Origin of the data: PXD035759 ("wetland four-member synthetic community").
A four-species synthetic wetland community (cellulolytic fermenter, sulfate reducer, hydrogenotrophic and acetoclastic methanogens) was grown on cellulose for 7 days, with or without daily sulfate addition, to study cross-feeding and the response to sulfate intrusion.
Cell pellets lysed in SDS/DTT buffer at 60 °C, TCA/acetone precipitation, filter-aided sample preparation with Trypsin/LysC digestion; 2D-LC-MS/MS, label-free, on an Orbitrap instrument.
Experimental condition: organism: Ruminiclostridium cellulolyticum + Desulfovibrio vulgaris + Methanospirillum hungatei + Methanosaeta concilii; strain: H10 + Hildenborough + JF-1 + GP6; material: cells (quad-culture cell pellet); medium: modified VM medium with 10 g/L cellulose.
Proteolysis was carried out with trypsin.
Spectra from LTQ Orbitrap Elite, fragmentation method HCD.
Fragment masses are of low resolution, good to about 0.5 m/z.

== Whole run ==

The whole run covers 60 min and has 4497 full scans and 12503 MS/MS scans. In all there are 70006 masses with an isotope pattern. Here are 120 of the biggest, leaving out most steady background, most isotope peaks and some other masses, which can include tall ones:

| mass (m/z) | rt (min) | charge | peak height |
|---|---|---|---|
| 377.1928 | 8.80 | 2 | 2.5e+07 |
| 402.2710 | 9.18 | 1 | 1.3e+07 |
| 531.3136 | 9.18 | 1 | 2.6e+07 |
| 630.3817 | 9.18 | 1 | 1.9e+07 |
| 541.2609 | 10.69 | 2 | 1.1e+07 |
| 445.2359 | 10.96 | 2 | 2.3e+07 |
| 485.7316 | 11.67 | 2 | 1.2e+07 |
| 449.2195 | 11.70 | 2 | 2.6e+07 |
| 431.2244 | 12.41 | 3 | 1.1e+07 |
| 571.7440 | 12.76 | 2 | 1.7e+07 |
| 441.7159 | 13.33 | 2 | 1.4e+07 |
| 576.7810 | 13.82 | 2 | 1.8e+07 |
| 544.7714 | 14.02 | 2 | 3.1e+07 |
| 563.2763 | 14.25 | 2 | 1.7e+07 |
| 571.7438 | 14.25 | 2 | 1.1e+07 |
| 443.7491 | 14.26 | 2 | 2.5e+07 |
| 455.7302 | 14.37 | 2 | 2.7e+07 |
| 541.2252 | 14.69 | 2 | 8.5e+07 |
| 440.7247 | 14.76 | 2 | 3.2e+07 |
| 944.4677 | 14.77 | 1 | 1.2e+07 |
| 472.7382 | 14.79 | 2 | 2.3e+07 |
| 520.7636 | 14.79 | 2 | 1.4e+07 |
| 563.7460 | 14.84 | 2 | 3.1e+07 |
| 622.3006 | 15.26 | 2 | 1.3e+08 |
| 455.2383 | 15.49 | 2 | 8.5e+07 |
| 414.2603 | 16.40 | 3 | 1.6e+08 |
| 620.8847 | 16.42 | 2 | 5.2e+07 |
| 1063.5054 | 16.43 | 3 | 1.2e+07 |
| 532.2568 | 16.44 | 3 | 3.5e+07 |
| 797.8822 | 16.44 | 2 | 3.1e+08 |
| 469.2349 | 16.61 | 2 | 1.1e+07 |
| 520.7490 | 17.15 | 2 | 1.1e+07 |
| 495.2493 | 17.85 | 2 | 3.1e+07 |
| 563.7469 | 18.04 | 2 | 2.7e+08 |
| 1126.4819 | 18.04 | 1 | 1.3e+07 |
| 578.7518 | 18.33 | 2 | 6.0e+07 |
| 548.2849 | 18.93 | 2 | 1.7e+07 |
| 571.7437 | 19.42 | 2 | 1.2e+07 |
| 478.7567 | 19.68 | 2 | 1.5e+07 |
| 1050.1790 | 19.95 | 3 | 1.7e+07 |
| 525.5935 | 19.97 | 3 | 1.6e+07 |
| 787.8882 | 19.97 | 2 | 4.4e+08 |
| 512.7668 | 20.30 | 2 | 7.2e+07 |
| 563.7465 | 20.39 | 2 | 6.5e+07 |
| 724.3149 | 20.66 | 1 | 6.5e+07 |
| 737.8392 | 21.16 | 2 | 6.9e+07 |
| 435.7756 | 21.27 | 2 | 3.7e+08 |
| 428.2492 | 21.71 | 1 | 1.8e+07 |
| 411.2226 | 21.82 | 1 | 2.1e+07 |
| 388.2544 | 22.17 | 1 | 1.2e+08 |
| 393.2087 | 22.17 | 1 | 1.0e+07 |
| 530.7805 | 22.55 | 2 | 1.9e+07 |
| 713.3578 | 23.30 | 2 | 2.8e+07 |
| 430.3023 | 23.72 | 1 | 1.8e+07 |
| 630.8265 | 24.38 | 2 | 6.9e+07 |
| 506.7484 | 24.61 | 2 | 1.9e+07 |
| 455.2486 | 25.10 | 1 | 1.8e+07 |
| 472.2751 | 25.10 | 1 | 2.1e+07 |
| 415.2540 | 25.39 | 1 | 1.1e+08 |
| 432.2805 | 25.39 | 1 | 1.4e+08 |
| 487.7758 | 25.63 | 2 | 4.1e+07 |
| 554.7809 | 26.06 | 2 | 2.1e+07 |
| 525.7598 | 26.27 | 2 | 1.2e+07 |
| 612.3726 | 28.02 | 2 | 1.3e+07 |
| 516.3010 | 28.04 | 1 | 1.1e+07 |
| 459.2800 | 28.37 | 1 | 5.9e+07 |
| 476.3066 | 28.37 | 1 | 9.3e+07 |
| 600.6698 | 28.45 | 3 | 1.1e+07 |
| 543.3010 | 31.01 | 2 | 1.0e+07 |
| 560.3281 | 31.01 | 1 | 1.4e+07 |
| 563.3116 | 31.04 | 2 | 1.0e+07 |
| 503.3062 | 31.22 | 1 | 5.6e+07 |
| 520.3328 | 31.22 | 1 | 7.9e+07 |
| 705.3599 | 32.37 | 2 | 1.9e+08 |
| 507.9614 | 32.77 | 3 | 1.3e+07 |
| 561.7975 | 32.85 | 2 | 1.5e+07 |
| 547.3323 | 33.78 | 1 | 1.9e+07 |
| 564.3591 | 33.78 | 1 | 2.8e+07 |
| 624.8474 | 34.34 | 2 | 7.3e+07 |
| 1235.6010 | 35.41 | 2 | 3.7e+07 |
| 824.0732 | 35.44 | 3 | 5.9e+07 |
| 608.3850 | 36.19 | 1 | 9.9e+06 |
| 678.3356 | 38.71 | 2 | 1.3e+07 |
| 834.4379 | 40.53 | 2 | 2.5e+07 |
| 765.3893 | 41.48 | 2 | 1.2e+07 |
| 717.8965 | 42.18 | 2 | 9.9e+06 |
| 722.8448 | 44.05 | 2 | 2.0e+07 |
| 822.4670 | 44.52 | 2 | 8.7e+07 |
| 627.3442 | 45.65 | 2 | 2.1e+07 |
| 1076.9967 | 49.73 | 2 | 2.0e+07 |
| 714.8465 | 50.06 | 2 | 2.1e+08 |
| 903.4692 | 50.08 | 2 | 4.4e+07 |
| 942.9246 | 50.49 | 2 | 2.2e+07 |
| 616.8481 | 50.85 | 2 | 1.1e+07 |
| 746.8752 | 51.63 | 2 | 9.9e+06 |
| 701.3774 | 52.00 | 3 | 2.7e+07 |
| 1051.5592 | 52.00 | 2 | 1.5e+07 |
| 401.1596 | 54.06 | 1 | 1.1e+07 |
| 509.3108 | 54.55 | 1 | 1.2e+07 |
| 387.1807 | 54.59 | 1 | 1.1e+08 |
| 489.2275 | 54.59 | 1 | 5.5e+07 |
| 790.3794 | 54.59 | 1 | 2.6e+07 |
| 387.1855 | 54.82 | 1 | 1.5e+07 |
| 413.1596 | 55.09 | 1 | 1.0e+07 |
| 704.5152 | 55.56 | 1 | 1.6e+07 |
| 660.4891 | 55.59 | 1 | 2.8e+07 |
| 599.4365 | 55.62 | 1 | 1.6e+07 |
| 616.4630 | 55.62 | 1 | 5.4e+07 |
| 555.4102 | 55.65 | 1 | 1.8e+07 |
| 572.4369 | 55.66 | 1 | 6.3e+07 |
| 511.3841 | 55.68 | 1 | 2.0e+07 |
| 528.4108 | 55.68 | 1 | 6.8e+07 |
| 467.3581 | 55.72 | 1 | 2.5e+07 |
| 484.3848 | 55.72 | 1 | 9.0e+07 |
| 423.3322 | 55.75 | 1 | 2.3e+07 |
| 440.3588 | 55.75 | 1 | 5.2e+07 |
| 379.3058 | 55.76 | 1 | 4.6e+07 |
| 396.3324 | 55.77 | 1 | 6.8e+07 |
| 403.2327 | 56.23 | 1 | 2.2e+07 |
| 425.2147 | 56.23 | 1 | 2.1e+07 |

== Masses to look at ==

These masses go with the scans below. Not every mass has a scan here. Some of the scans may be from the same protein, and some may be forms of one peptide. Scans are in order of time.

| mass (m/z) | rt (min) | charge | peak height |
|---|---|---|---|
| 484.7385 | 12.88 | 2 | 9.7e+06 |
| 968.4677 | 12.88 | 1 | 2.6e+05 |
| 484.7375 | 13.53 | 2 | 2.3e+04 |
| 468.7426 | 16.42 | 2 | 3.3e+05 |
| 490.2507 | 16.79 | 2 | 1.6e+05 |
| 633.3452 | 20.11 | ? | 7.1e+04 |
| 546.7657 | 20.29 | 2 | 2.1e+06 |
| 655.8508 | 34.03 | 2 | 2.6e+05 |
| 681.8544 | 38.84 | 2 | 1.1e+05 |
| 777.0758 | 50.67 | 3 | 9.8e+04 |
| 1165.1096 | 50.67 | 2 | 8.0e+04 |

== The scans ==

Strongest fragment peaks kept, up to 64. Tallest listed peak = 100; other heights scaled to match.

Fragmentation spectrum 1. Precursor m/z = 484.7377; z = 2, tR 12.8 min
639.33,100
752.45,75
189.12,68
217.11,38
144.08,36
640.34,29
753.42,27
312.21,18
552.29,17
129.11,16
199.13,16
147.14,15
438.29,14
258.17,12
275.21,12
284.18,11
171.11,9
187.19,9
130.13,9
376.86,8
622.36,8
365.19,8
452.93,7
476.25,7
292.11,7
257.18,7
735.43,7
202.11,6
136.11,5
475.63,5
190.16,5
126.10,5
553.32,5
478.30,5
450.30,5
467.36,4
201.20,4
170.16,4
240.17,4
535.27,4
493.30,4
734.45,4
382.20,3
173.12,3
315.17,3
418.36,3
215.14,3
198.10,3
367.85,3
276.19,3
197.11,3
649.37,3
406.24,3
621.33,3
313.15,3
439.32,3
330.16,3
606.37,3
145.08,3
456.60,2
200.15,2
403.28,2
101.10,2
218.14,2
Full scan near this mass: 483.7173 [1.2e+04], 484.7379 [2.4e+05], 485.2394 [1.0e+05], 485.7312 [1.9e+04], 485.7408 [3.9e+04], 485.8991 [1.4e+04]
Candidate: DTLSNYQK
Confidence: very strong
Alternative assignments: -
From: Ig-like, group 2 (Ccel_3406, B8I1Q9)
Peaks accounted for:
639.33,100 y5
752.45,75 y6
189.12,68 a2
217.11,38 b2
144.08,36 ?
640.34,29 y5 M+1
753.42,27 y6 M+1
312.21,18 b3-H2O
552.29,17 y4
129.11,16 y1-H2O
199.13,16 b2-H2O
147.14,15 y1
438.29,14 y3
258.17,12 y2-NH3
275.21,12 y2
284.18,11 ?
171.11,9 ?
187.19,9 ?
130.13,9 ?
376.86,8 y6^2
622.36,8 y5-NH3
365.19,8 ?
452.93,7 ?
476.25,7 ?
292.11,7 ?
257.18,7 y2-H2O
735.43,7 y6-NH3
202.11,6 ?
136.11,5 imm(Y)
475.63,5 ?
190.16,5 ?
126.10,5 ?
553.32,5 y4 M+1
478.30,5 ?
450.30,5 ?
467.36,4 ?
201.20,4 ?
170.16,4 ?
240.17,4 ?
535.27,4 y4-NH3
493.30,4 ?
734.45,4 y6-H2O
382.20,3 ?
173.12,3 ?
315.17,3 ?
418.36,3 ?
215.14,3 ?
198.10,3 ?
367.85,3 ?
276.19,3 ?
197.11,3 ?
649.37,3 ?
406.24,3 ?
621.33,3 y5-H2O
313.15,3 ?
439.32,3 y3 M+1
330.16,3 b3
606.37,3 ?
145.08,3 ?
456.60,2 ?
200.15,2 ?
403.28,2 ?
101.10,2 ?
218.14,2 ?

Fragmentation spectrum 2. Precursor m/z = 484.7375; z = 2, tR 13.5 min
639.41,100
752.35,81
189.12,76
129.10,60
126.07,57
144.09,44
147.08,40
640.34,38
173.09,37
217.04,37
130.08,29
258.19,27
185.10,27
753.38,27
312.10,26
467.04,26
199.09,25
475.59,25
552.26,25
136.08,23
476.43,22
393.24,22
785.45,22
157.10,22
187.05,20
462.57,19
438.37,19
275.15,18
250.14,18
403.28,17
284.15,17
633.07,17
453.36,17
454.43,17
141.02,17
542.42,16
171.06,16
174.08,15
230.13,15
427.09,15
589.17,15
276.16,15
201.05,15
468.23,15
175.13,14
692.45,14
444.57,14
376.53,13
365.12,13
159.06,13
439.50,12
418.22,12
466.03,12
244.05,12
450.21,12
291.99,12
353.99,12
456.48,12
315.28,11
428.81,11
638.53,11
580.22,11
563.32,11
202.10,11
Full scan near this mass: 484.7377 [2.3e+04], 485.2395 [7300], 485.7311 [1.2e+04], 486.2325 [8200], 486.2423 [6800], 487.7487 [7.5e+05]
The same precursor as scan 1. Recurring here: that scan's b2, y1, y2, y4, y5 and y6.
Candidate: DTLSNYQK
Confidence: very strong
Alternative assignments: -
From: Ig-like, group 2 (Ccel_3406, B8I1Q9)
Peaks accounted for:
639.41,100 y5
752.35,81 y6
189.12,76 a2
129.10,60 y1-H2O
126.07,57 ?
144.09,44 ?
147.08,40 y1
640.34,38 y5 M+1
173.09,37 ?
217.04,37 b2
130.08,29 ?
258.19,27 ?
185.10,27 ?
753.38,27 y6 M+1
312.10,26 b3-H2O
467.04,26 ?
199.09,25 b2-H2O
475.59,25 ?
552.26,25 y4
136.08,23 imm(Y)
476.43,22 ?
393.24,22 ?
785.45,22 ?
157.10,22 ?
187.05,20 ?
462.57,19 ?
438.37,19 ?
275.15,18 y2
250.14,18 ?
403.28,17 ?
284.15,17 ?
633.07,17 ?
453.36,17 ?
454.43,17 ?
141.02,17 ?
542.42,16 ?
171.06,16 ?
174.08,15 ?
230.13,15 ?
427.09,15 ?
589.17,15 ?
276.16,15 ?
201.05,15 ?
468.23,15 ?
175.13,14 ?
692.45,14 ?
444.57,14 ?
376.53,13 ?
365.12,13 ?
159.06,13 ?
439.50,12 ?
418.22,12 ?
466.03,12 ?
244.05,12 ?
450.21,12 ?
291.99,12 ?
353.99,12 ?
456.48,12 ?
315.28,11 ?
428.81,11 ?
638.53,11 ?
580.22,11 ?
563.32,11 ?
202.10,11 ?

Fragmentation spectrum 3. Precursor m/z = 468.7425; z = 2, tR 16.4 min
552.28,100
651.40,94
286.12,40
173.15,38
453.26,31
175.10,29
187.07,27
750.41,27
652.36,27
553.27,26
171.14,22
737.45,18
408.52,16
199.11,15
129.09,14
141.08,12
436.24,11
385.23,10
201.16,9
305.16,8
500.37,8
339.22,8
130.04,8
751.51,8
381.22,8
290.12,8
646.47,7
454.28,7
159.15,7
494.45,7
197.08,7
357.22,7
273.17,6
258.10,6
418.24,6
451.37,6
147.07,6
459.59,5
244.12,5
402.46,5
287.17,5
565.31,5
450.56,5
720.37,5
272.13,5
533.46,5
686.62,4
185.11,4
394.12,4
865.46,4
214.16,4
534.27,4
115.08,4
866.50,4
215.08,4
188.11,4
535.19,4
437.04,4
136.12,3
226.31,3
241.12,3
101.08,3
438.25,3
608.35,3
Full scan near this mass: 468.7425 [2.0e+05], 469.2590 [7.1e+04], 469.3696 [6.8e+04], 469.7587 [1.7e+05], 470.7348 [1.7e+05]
Candidate: ADVVVYDR
Confidence: very strong
Alternative assignments: -
From: uroporphyrinogen-III C-methyltransferase (Ccel_1278, B8I0Q9)
Peaks accounted for:
552.28,100 y4
651.40,94 y5
286.12,40 b3
173.15,38 ?
453.26,31 y3
175.10,29 y1
187.07,27 b2
750.41,27 y6
652.36,27 y5 M+1
553.27,26 y4 M+1
171.14,22 ?
737.45,18 ?
408.52,16 ?
199.11,15 ?
129.09,14 ?
141.08,12 ?
436.24,11 y3-NH3
385.23,10 b4
201.16,9 ?
305.16,8 ?
500.37,8 ?
339.22,8 ?
130.04,8 ?
751.51,8 y6 M+1
381.22,8 ?
290.12,8 y2
646.47,7 ?
454.28,7 y3 M+1
159.15,7 a2
494.45,7 ?
197.08,7 ?
357.22,7 a4
273.17,6 y2-NH3
258.10,6 a3
418.24,6 ?
451.37,6 ?
147.07,6 ?
459.59,5 ?
244.12,5 ?
402.46,5 ?
287.17,5 ?
565.31,5 ?
450.56,5 ?
720.37,5 ?
272.13,5 y2-H2O
533.46,5 ?
686.62,4 ?
185.11,4 ?
394.12,4 ?
865.46,4 y7
214.16,4 ?
534.27,4 ?
115.08,4 ?
866.50,4 ?
215.08,4 ?
188.11,4 ?
535.19,4 ?
437.04,4 y3-NH3 M+1
136.12,3 imm(Y)
226.31,3 ?
241.12,3 ?
101.08,3 ?
438.25,3 ?
608.35,3 ?

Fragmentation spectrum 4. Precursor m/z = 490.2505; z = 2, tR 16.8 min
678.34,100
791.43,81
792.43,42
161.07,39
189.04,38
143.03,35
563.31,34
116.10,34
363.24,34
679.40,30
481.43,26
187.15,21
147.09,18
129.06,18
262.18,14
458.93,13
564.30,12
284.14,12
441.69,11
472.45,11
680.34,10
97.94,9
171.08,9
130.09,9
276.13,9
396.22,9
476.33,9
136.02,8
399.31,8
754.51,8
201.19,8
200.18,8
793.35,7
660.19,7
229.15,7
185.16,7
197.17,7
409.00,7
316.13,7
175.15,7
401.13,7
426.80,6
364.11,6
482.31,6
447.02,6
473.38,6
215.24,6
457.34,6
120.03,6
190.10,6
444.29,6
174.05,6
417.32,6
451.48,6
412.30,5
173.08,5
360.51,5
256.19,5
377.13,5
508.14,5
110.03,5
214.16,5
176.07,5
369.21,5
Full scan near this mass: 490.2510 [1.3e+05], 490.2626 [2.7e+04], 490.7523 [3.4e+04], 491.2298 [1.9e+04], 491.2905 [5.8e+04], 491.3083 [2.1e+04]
Candidate: STIDSITDK
Confidence: very strong
Alternative assignments: -
From: uroporphyrinogen-III C-methyltransferase (Ccel_1278, B8I0Q9)
Peaks accounted for:
678.34,100 y6
791.43,81 y7
792.43,42 y7 M+1
161.07,39 a2
189.04,38 b2
143.03,35 ?
563.31,34 y5
116.10,34 ?
363.24,34 y3
679.40,30 y6 M+1
481.43,26 prec-H2O^2
187.15,21 ?
147.09,18 y1
129.06,18 y1-H2O
262.18,14 y2
458.93,13 ?
564.30,12 y5 M+1
284.14,12 b3-H2O
441.69,11 ?
472.45,11 ?
680.34,10 ?
97.94,9 ?
171.08,9 b2-H2O
130.09,9 ?
276.13,9 ?
396.22,9 y7^2
476.33,9 y4
136.02,8 ?
399.31,8 ?
754.51,8 ?
201.19,8 ?
200.18,8 ?
793.35,7 ?
660.19,7 ?
229.15,7 ?
185.16,7 ?
197.17,7 ?
409.00,7 ?
316.13,7 ?
175.15,7 ?
401.13,7 ?
426.80,6 ?
364.11,6 y3 M+1
482.31,6 ?
447.02,6 ?
473.38,6 ?
215.24,6 ?
457.34,6 ?
120.03,6 ?
190.10,6 ?
444.29,6 ?
174.05,6 ?
417.32,6 b4
451.48,6 ?
412.30,5 ?
173.08,5 ?
360.51,5 ?
256.19,5 ?
377.13,5 ?
508.14,5 ?
110.03,5 ?
214.16,5 ?
176.07,5 ?
369.21,5 ?

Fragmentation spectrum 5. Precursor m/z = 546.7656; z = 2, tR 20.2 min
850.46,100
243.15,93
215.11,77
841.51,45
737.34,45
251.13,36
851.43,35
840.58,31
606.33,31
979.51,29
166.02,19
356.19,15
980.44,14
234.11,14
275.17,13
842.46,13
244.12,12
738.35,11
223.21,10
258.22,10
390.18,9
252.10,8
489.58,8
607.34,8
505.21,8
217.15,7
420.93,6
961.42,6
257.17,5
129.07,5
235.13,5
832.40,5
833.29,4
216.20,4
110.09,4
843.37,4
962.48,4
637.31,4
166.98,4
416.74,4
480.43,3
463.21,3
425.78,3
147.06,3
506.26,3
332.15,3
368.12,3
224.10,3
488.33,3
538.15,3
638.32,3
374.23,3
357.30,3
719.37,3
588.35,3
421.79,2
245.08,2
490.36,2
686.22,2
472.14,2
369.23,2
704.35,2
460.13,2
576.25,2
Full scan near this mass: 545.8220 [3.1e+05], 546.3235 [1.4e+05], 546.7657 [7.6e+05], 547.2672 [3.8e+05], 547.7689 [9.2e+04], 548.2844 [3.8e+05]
Candidate: IELMTDDQK
Confidence: very strong
Alternative assignments: -
From: Periplasmic binding protein (Ccel_3204, B8I0G8)
Peaks accounted for:
850.46,100 y7
243.15,93 b2
215.11,77 a2
841.51,45 ?
737.34,45 y6
251.13,36 ?
851.43,35 y7 M+1
840.58,31 ?
606.33,31 y5
979.51,29 y8
166.02,19 ?
356.19,15 b3
980.44,14 y8 M+1
234.11,14 ?
275.17,13 y2
842.46,13 ?
244.12,12 ?
738.35,11 y6 M+1
223.21,10 ?
258.22,10 y2-NH3
390.18,9 y3
252.10,8 ?
489.58,8 ?
607.34,8 y5 M+1
505.21,8 y4
217.15,7 ?
420.93,6 ?
961.42,6 y8-H2O
257.17,5 y2-H2O
129.07,5 y1-H2O
235.13,5 ?
832.40,5 y7-H2O
833.29,4 ?
216.20,4 ?
110.09,4 ?
843.37,4 ?
962.48,4 ?
637.31,4 ?
166.98,4 ?
416.74,4 ?
480.43,3 ?
463.21,3 ?
425.78,3 y7^2
147.06,3 y1
506.26,3 y4 M+1
332.15,3 ?
368.12,3 ?
224.10,3 ?
488.33,3 ?
538.15,3 ?
638.32,3 ?
374.23,3 ?
357.30,3 b3 M+1
719.37,3 y6-H2O
588.35,3 ?
421.79,2 ?
245.08,2 ?
490.36,2 ?
686.22,2 ?
472.14,2 ?
369.23,2 ?
704.35,2 ?
460.13,2 ?
576.25,2 ?

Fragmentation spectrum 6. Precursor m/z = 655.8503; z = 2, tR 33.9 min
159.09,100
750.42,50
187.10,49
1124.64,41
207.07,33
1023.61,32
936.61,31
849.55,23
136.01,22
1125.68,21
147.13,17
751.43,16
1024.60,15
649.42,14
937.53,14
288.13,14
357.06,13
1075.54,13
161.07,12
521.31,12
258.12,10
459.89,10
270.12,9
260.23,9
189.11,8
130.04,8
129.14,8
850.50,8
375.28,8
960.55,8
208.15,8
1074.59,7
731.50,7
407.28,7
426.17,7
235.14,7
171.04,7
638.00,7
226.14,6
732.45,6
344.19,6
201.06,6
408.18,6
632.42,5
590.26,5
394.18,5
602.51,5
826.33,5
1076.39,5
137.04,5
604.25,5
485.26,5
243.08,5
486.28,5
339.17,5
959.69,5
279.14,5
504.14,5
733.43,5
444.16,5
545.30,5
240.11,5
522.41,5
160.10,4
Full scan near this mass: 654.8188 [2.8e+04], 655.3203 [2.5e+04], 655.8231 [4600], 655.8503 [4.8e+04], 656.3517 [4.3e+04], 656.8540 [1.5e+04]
Candidate: SVTSSVTQNFLK
Confidence: very strong
Alternative assignments: -
From: Nicotinate-nucleotide--dimethylbenzimidazole phosphoribosyltransferase (cobT, B8I7A3)
Peaks accounted for:
159.09,100 a2
750.42,50 y6
187.10,49 b2
1124.64,41 y10
207.07,33 ?
1023.61,32 y9
936.61,31 y8
849.55,23 y7
136.01,22 ?
1125.68,21 y10 M+1
147.13,17 y1
751.43,16 y6 M+1
1024.60,15 y9 M+1
649.42,14 y5
937.53,14 y8 M+1
288.13,14 b3
357.06,13 ?
1075.54,13 ?
161.07,12 ?
521.31,12 y4
258.12,10 ?
459.89,10 y8-H2O^2
270.12,9 b3-H2O
260.23,9 y2 or a3
189.11,8 ?
130.04,8 y1-NH3
129.14,8 y1-H2O
850.50,8 y7 M+1
375.28,8 b4
960.55,8 ?
208.15,8 ?
1074.59,7 ?
731.50,7 ?
407.28,7 y3
426.17,7 ?
235.14,7 ?
171.04,7 ?
638.00,7 ?
226.14,6 ?
732.45,6 ?
344.19,6 ?
201.06,6 ?
408.18,6 ?
632.42,5 y5-NH3
590.26,5 ?
394.18,5 ?
602.51,5 ?
826.33,5 ?
1076.39,5 ?
137.04,5 ?
604.25,5 ?
485.26,5 ?
243.08,5 ?
486.28,5 ?
339.17,5 ?
959.69,5 ?
279.14,5 ?
504.14,5 ?
733.43,5 ?
444.16,5 b5-H2O
545.30,5 ?
240.11,5 ?
522.41,5 y4 M+1
160.10,4 ?

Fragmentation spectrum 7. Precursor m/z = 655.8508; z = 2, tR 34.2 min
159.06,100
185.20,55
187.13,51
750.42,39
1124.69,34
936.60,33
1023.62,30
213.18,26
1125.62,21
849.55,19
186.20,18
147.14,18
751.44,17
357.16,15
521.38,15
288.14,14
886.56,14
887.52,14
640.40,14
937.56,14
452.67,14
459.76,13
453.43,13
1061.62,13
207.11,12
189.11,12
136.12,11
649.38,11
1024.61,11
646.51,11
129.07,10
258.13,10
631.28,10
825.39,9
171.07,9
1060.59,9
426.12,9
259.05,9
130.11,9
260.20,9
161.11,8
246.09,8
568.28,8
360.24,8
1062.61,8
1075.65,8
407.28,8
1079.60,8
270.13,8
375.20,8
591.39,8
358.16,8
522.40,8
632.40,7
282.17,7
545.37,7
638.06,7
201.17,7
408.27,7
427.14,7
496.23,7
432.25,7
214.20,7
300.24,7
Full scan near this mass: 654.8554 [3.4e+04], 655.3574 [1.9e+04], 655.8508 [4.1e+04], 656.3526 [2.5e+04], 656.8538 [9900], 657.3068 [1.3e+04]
Same precursor as scan 6 and at about the same time. Shared peaks include that scan's y3, y4, y5, y6, y7, y8, y9 and y10.
Candidate: SVTSSVTQNFLK
Confidence: very strong
Alternative assignments: -
From: Nicotinate-nucleotide--dimethylbenzimidazole phosphoribosyltransferase (cobT, B8I7A3)
Peaks accounted for:
159.06,100 a2
185.20,55 ?
187.13,51 b2
750.42,39 y6
1124.69,34 y10
936.60,33 y8
1023.62,30 y9
213.18,26 ?
1125.62,21 y10 M+1
849.55,19 y7
186.20,18 ?
147.14,18 y1
751.44,17 y6 M+1
357.16,15 b4-H2O
521.38,15 y4
288.14,14 b3
886.56,14 b9-H2O
887.52,14 ?
640.40,14 ?
937.56,14 y8 M+1
452.67,14 ?
459.76,13 ?
453.43,13 ?
1061.62,13 ?
207.11,12 ?
189.11,12 ?
136.12,11 ?
649.38,11 y5
1024.61,11 y9 M+1
646.51,11 ?
129.07,10 y1-H2O
258.13,10 ?
631.28,10 ?
825.39,9 ?
171.07,9 ?
1060.59,9 ?
426.12,9 ?
259.05,9 ?
130.11,9 ?
260.20,9 ?
161.11,8 ?
246.09,8 ?
568.28,8 ?
360.24,8 ?
1062.61,8 ?
1075.65,8 ?
407.28,8 y3
1079.60,8 ?
270.13,8 b3-H2O
375.20,8 b4
591.39,8 ?
358.16,8 ?
522.40,8 ?
632.40,7 ?
282.17,7 ?
545.37,7 ?
638.06,7 ?
201.17,7 ?
408.27,7 ?
427.14,7 ?
496.23,7 ?
432.25,7 ?
214.20,7 ?
300.24,7 ?

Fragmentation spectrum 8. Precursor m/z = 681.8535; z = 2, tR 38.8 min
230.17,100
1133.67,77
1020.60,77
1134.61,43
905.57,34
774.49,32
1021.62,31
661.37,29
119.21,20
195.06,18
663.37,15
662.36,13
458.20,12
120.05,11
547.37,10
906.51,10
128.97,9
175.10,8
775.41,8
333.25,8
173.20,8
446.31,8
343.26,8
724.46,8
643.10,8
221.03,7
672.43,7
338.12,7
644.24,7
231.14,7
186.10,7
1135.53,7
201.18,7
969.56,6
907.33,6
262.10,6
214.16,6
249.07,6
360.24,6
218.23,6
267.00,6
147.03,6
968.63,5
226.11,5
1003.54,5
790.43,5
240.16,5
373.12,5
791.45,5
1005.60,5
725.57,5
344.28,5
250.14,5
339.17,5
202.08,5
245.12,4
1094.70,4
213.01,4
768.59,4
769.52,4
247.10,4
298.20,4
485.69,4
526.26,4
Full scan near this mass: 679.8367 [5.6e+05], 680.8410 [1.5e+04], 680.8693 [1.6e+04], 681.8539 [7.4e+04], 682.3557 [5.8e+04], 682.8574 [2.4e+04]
Candidate: TQIDMLNTLASR
Confidence: very strong
Alternative assignments: -
From: Ig-like, group 2 (Ccel_3406, B8I1Q9)
Peaks accounted for:
230.17,100 b2
1133.67,77 y10
1020.60,77 y9
1134.61,43 y10 M+1
905.57,34 y8
774.49,32 y7
1021.62,31 y9 M+1
661.37,29 y6
119.21,20 ?
195.06,18 ?
663.37,15 ?
662.36,13 y6 M+1
458.20,12 b4
120.05,11 ?
547.37,10 y5
906.51,10 y8 M+1
128.97,9 ?
175.10,8 y1
775.41,8 y7 M+1
333.25,8 y3
173.20,8 ?
446.31,8 y4
343.26,8 b3
724.46,8 ?
643.10,8 ?
221.03,7 ?
672.43,7 ?
338.12,7 ?
644.24,7 ?
231.14,7 ?
186.10,7 ?
1135.53,7 ?
201.18,7 ?
969.56,6 ?
907.33,6 ?
262.10,6 y2
214.16,6 ?
249.07,6 ?
360.24,6 ?
218.23,6 ?
267.00,6 ?
147.03,6 ?
968.63,5 ?
226.11,5 ?
1003.54,5 y9-NH3
790.43,5 ?
240.16,5 ?
373.12,5 ?
791.45,5 ?
1005.60,5 ?
725.57,5 ?
344.28,5 ?
250.14,5 ?
339.17,5 ?
202.08,5 ?
245.12,4 y2-NH3
1094.70,4 ?
213.01,4 ?
768.59,4 ?
769.52,4 ?
247.10,4 ?
298.20,4 ?
485.69,4 ?
526.26,4 ?

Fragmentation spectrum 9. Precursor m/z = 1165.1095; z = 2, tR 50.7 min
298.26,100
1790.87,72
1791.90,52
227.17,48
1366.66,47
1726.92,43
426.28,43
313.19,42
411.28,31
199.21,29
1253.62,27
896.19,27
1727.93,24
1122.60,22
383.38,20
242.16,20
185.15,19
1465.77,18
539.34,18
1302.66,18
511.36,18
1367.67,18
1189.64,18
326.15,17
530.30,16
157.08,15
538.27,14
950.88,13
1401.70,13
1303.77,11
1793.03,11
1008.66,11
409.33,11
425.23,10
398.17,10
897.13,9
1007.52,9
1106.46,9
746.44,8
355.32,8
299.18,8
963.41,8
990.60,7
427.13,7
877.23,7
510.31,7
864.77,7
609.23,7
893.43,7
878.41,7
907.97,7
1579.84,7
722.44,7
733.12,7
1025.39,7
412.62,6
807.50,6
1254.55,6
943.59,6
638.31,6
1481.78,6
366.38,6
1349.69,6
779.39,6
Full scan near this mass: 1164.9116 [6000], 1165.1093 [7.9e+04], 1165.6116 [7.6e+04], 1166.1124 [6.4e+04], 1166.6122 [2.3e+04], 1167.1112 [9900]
Candidate: IIALQPDLVLMDNM(ox)TDANVVK
Confidence: very strong
Alternative assignments: -
From: Periplasmic binding protein (Ccel_3204, B8I0G8)
Peaks accounted for:
298.26,100 b3
1790.87,72 y16
1791.90,52 y16 M+1
227.17,48 b2
1366.66,47 y12
1726.92,43 ?
426.28,43 ?
313.19,42 ?
411.28,31 b4
199.21,29 a2
1253.62,27 y11
896.19,27 y16^2
1727.93,24 ?
1122.60,22 y10
383.38,20 a4
242.16,20 ?
185.15,19 ?
1465.77,18 y13
539.34,18 b5
1302.66,18 ?
511.36,18 a5
1367.67,18 y12 M+1
1189.64,18 b11-H2O
326.15,17 ?
530.30,16 y5
157.08,15 ?
538.27,14 ?
950.88,13 ?
1401.70,13 ?
1303.77,11 ?
1793.03,11 ?
1008.66,11 ?
409.33,11 ?
425.23,10 ?
398.17,10 ?
897.13,9 ?
1007.52,9 y9
1106.46,9 ?
746.44,8 y7
355.32,8 ?
299.18,8 ?
963.41,8 ?
990.60,7 y9-NH3
427.13,7 ?
877.23,7 ?
510.31,7 ?
864.77,7 ?
609.23,7 ?
893.43,7 y8
878.41,7 ?
907.97,7 ?
1579.84,7 ?
722.44,7 ?
733.12,7 ?
1025.39,7 ?
412.62,6 ?
807.50,6 ?
1254.55,6 y11 M+1
943.59,6 ?
638.31,6 ?
1481.78,6 ?
366.38,6 ?
1349.69,6 y12-NH3
779.39,6 ?

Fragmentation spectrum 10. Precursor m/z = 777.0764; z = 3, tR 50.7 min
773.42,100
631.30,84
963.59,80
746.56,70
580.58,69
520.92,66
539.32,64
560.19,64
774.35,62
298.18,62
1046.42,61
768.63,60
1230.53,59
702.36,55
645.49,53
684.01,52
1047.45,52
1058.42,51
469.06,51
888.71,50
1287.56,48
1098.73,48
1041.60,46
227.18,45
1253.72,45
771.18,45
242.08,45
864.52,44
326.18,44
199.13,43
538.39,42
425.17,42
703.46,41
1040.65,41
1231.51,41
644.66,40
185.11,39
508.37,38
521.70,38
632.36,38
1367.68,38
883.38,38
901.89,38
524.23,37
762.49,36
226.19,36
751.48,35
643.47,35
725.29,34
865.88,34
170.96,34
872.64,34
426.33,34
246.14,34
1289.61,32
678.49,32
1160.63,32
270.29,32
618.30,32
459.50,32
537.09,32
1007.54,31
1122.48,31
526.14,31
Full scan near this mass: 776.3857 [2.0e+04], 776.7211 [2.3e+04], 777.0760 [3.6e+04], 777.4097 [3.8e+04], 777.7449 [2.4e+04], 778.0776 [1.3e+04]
The same neutral mass as scan 9, in a different charge state and at about the same time. The peaks in common include scan 9's b2, b3, b5, y7, y9 and y10.
Candidate: IIALQPDLVLMDNM(ox)TDANVVK
Confidence: very strong
Alternative assignments: -
From: Periplasmic binding protein (Ccel_3204, B8I0G8)
Peaks accounted for:
773.42,100 ?
631.30,84 ?
963.59,80 b9
746.56,70 y7
580.58,69 ?
520.92,66 ?
539.32,64 b5
560.19,64 ?
774.35,62 ?
298.18,62 b3
1046.42,61 ?
768.63,60 ?
1230.53,59 ?
702.36,55 ?
645.49,53 y6
684.01,52 y12^2
1047.45,52 ?
1058.42,51 ?
469.06,51 ?
888.71,50 ?
1287.56,48 ?
1098.73,48 ?
1041.60,46 ?
227.18,45 b2
1253.72,45 ?
771.18,45 prec-H2O^3
242.08,45 ?
864.52,44 b8
326.18,44 ?
199.13,43 a2
538.39,42 ?
425.17,42 ?
703.46,41 ?
1040.65,41 ?
1231.51,41 ?
644.66,40 ?
185.11,39 ?
508.37,38 ?
521.70,38 ?
632.36,38 ?
1367.68,38 ?
883.38,38 ?
901.89,38 ?
524.23,37 ?
762.49,36 ?
226.19,36 ?
751.48,35 b7
643.47,35 ?
725.29,34 ?
865.88,34 ?
170.96,34 ?
872.64,34 ?
426.33,34 ?
246.14,34 y2
1289.61,32 ?
678.49,32 ?
1160.63,32 ?
270.29,32 ?
618.30,32 ?
459.50,32 ?
537.09,32 ?
1007.54,31 y9
1122.48,31 y10
526.14,31 ?

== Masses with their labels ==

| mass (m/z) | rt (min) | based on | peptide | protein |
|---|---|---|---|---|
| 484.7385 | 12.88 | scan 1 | DTLSNYQK | Ig-like, group 2 (B8I1Q9) |
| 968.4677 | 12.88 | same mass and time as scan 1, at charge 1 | DTLSNYQK | Ig-like, group 2 (B8I1Q9) |
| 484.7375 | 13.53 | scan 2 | DTLSNYQK | Ig-like, group 2 (B8I1Q9) |
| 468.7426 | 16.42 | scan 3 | ADVVVYDR | uroporphyrinogen-III C-methyltransferase (B8I0Q9) |
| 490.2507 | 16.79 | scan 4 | STIDSITDK | uroporphyrinogen-III C-methyltransferase (B8I0Q9) |
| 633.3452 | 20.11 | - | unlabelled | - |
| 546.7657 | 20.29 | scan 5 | IELMTDDQK | Periplasmic binding protein (B8I0G8) |
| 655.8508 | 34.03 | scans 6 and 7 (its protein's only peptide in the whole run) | SVTSSVTQNFLK | cobT (rests on one peptide) |
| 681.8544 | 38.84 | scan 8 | TQIDMLNTLASR | Ig-like, group 2 (B8I1Q9) |
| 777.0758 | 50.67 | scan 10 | IIALQPDLVLMDNM(ox)TDANVVK | Periplasmic binding protein (B8I0G8) |
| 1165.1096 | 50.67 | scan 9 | IIALQPDLVLMDNM(ox)TDANVVK | Periplasmic binding protein (B8I0G8) |

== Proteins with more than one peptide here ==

- Scans 1, 2 and 8: 2 peptides of Ig-like, group 2 (Ccel_3406, B8I1Q9). These scans cover residues 772-783 and 881-888 of its 952 residues.
- Scans 3 and 4: 2 peptides of uroporphyrinogen-III C-methyltransferase (Ccel_1278, B8I0Q9). These scans cover residues 30-37 and 485-493 of its 504 residues.
- Scans 5, 9 and 10: 2 peptides of Periplasmic binding protein (Ccel_3204, B8I0G8). These scans cover residues 124-144 and 200-208 of its 333 residues.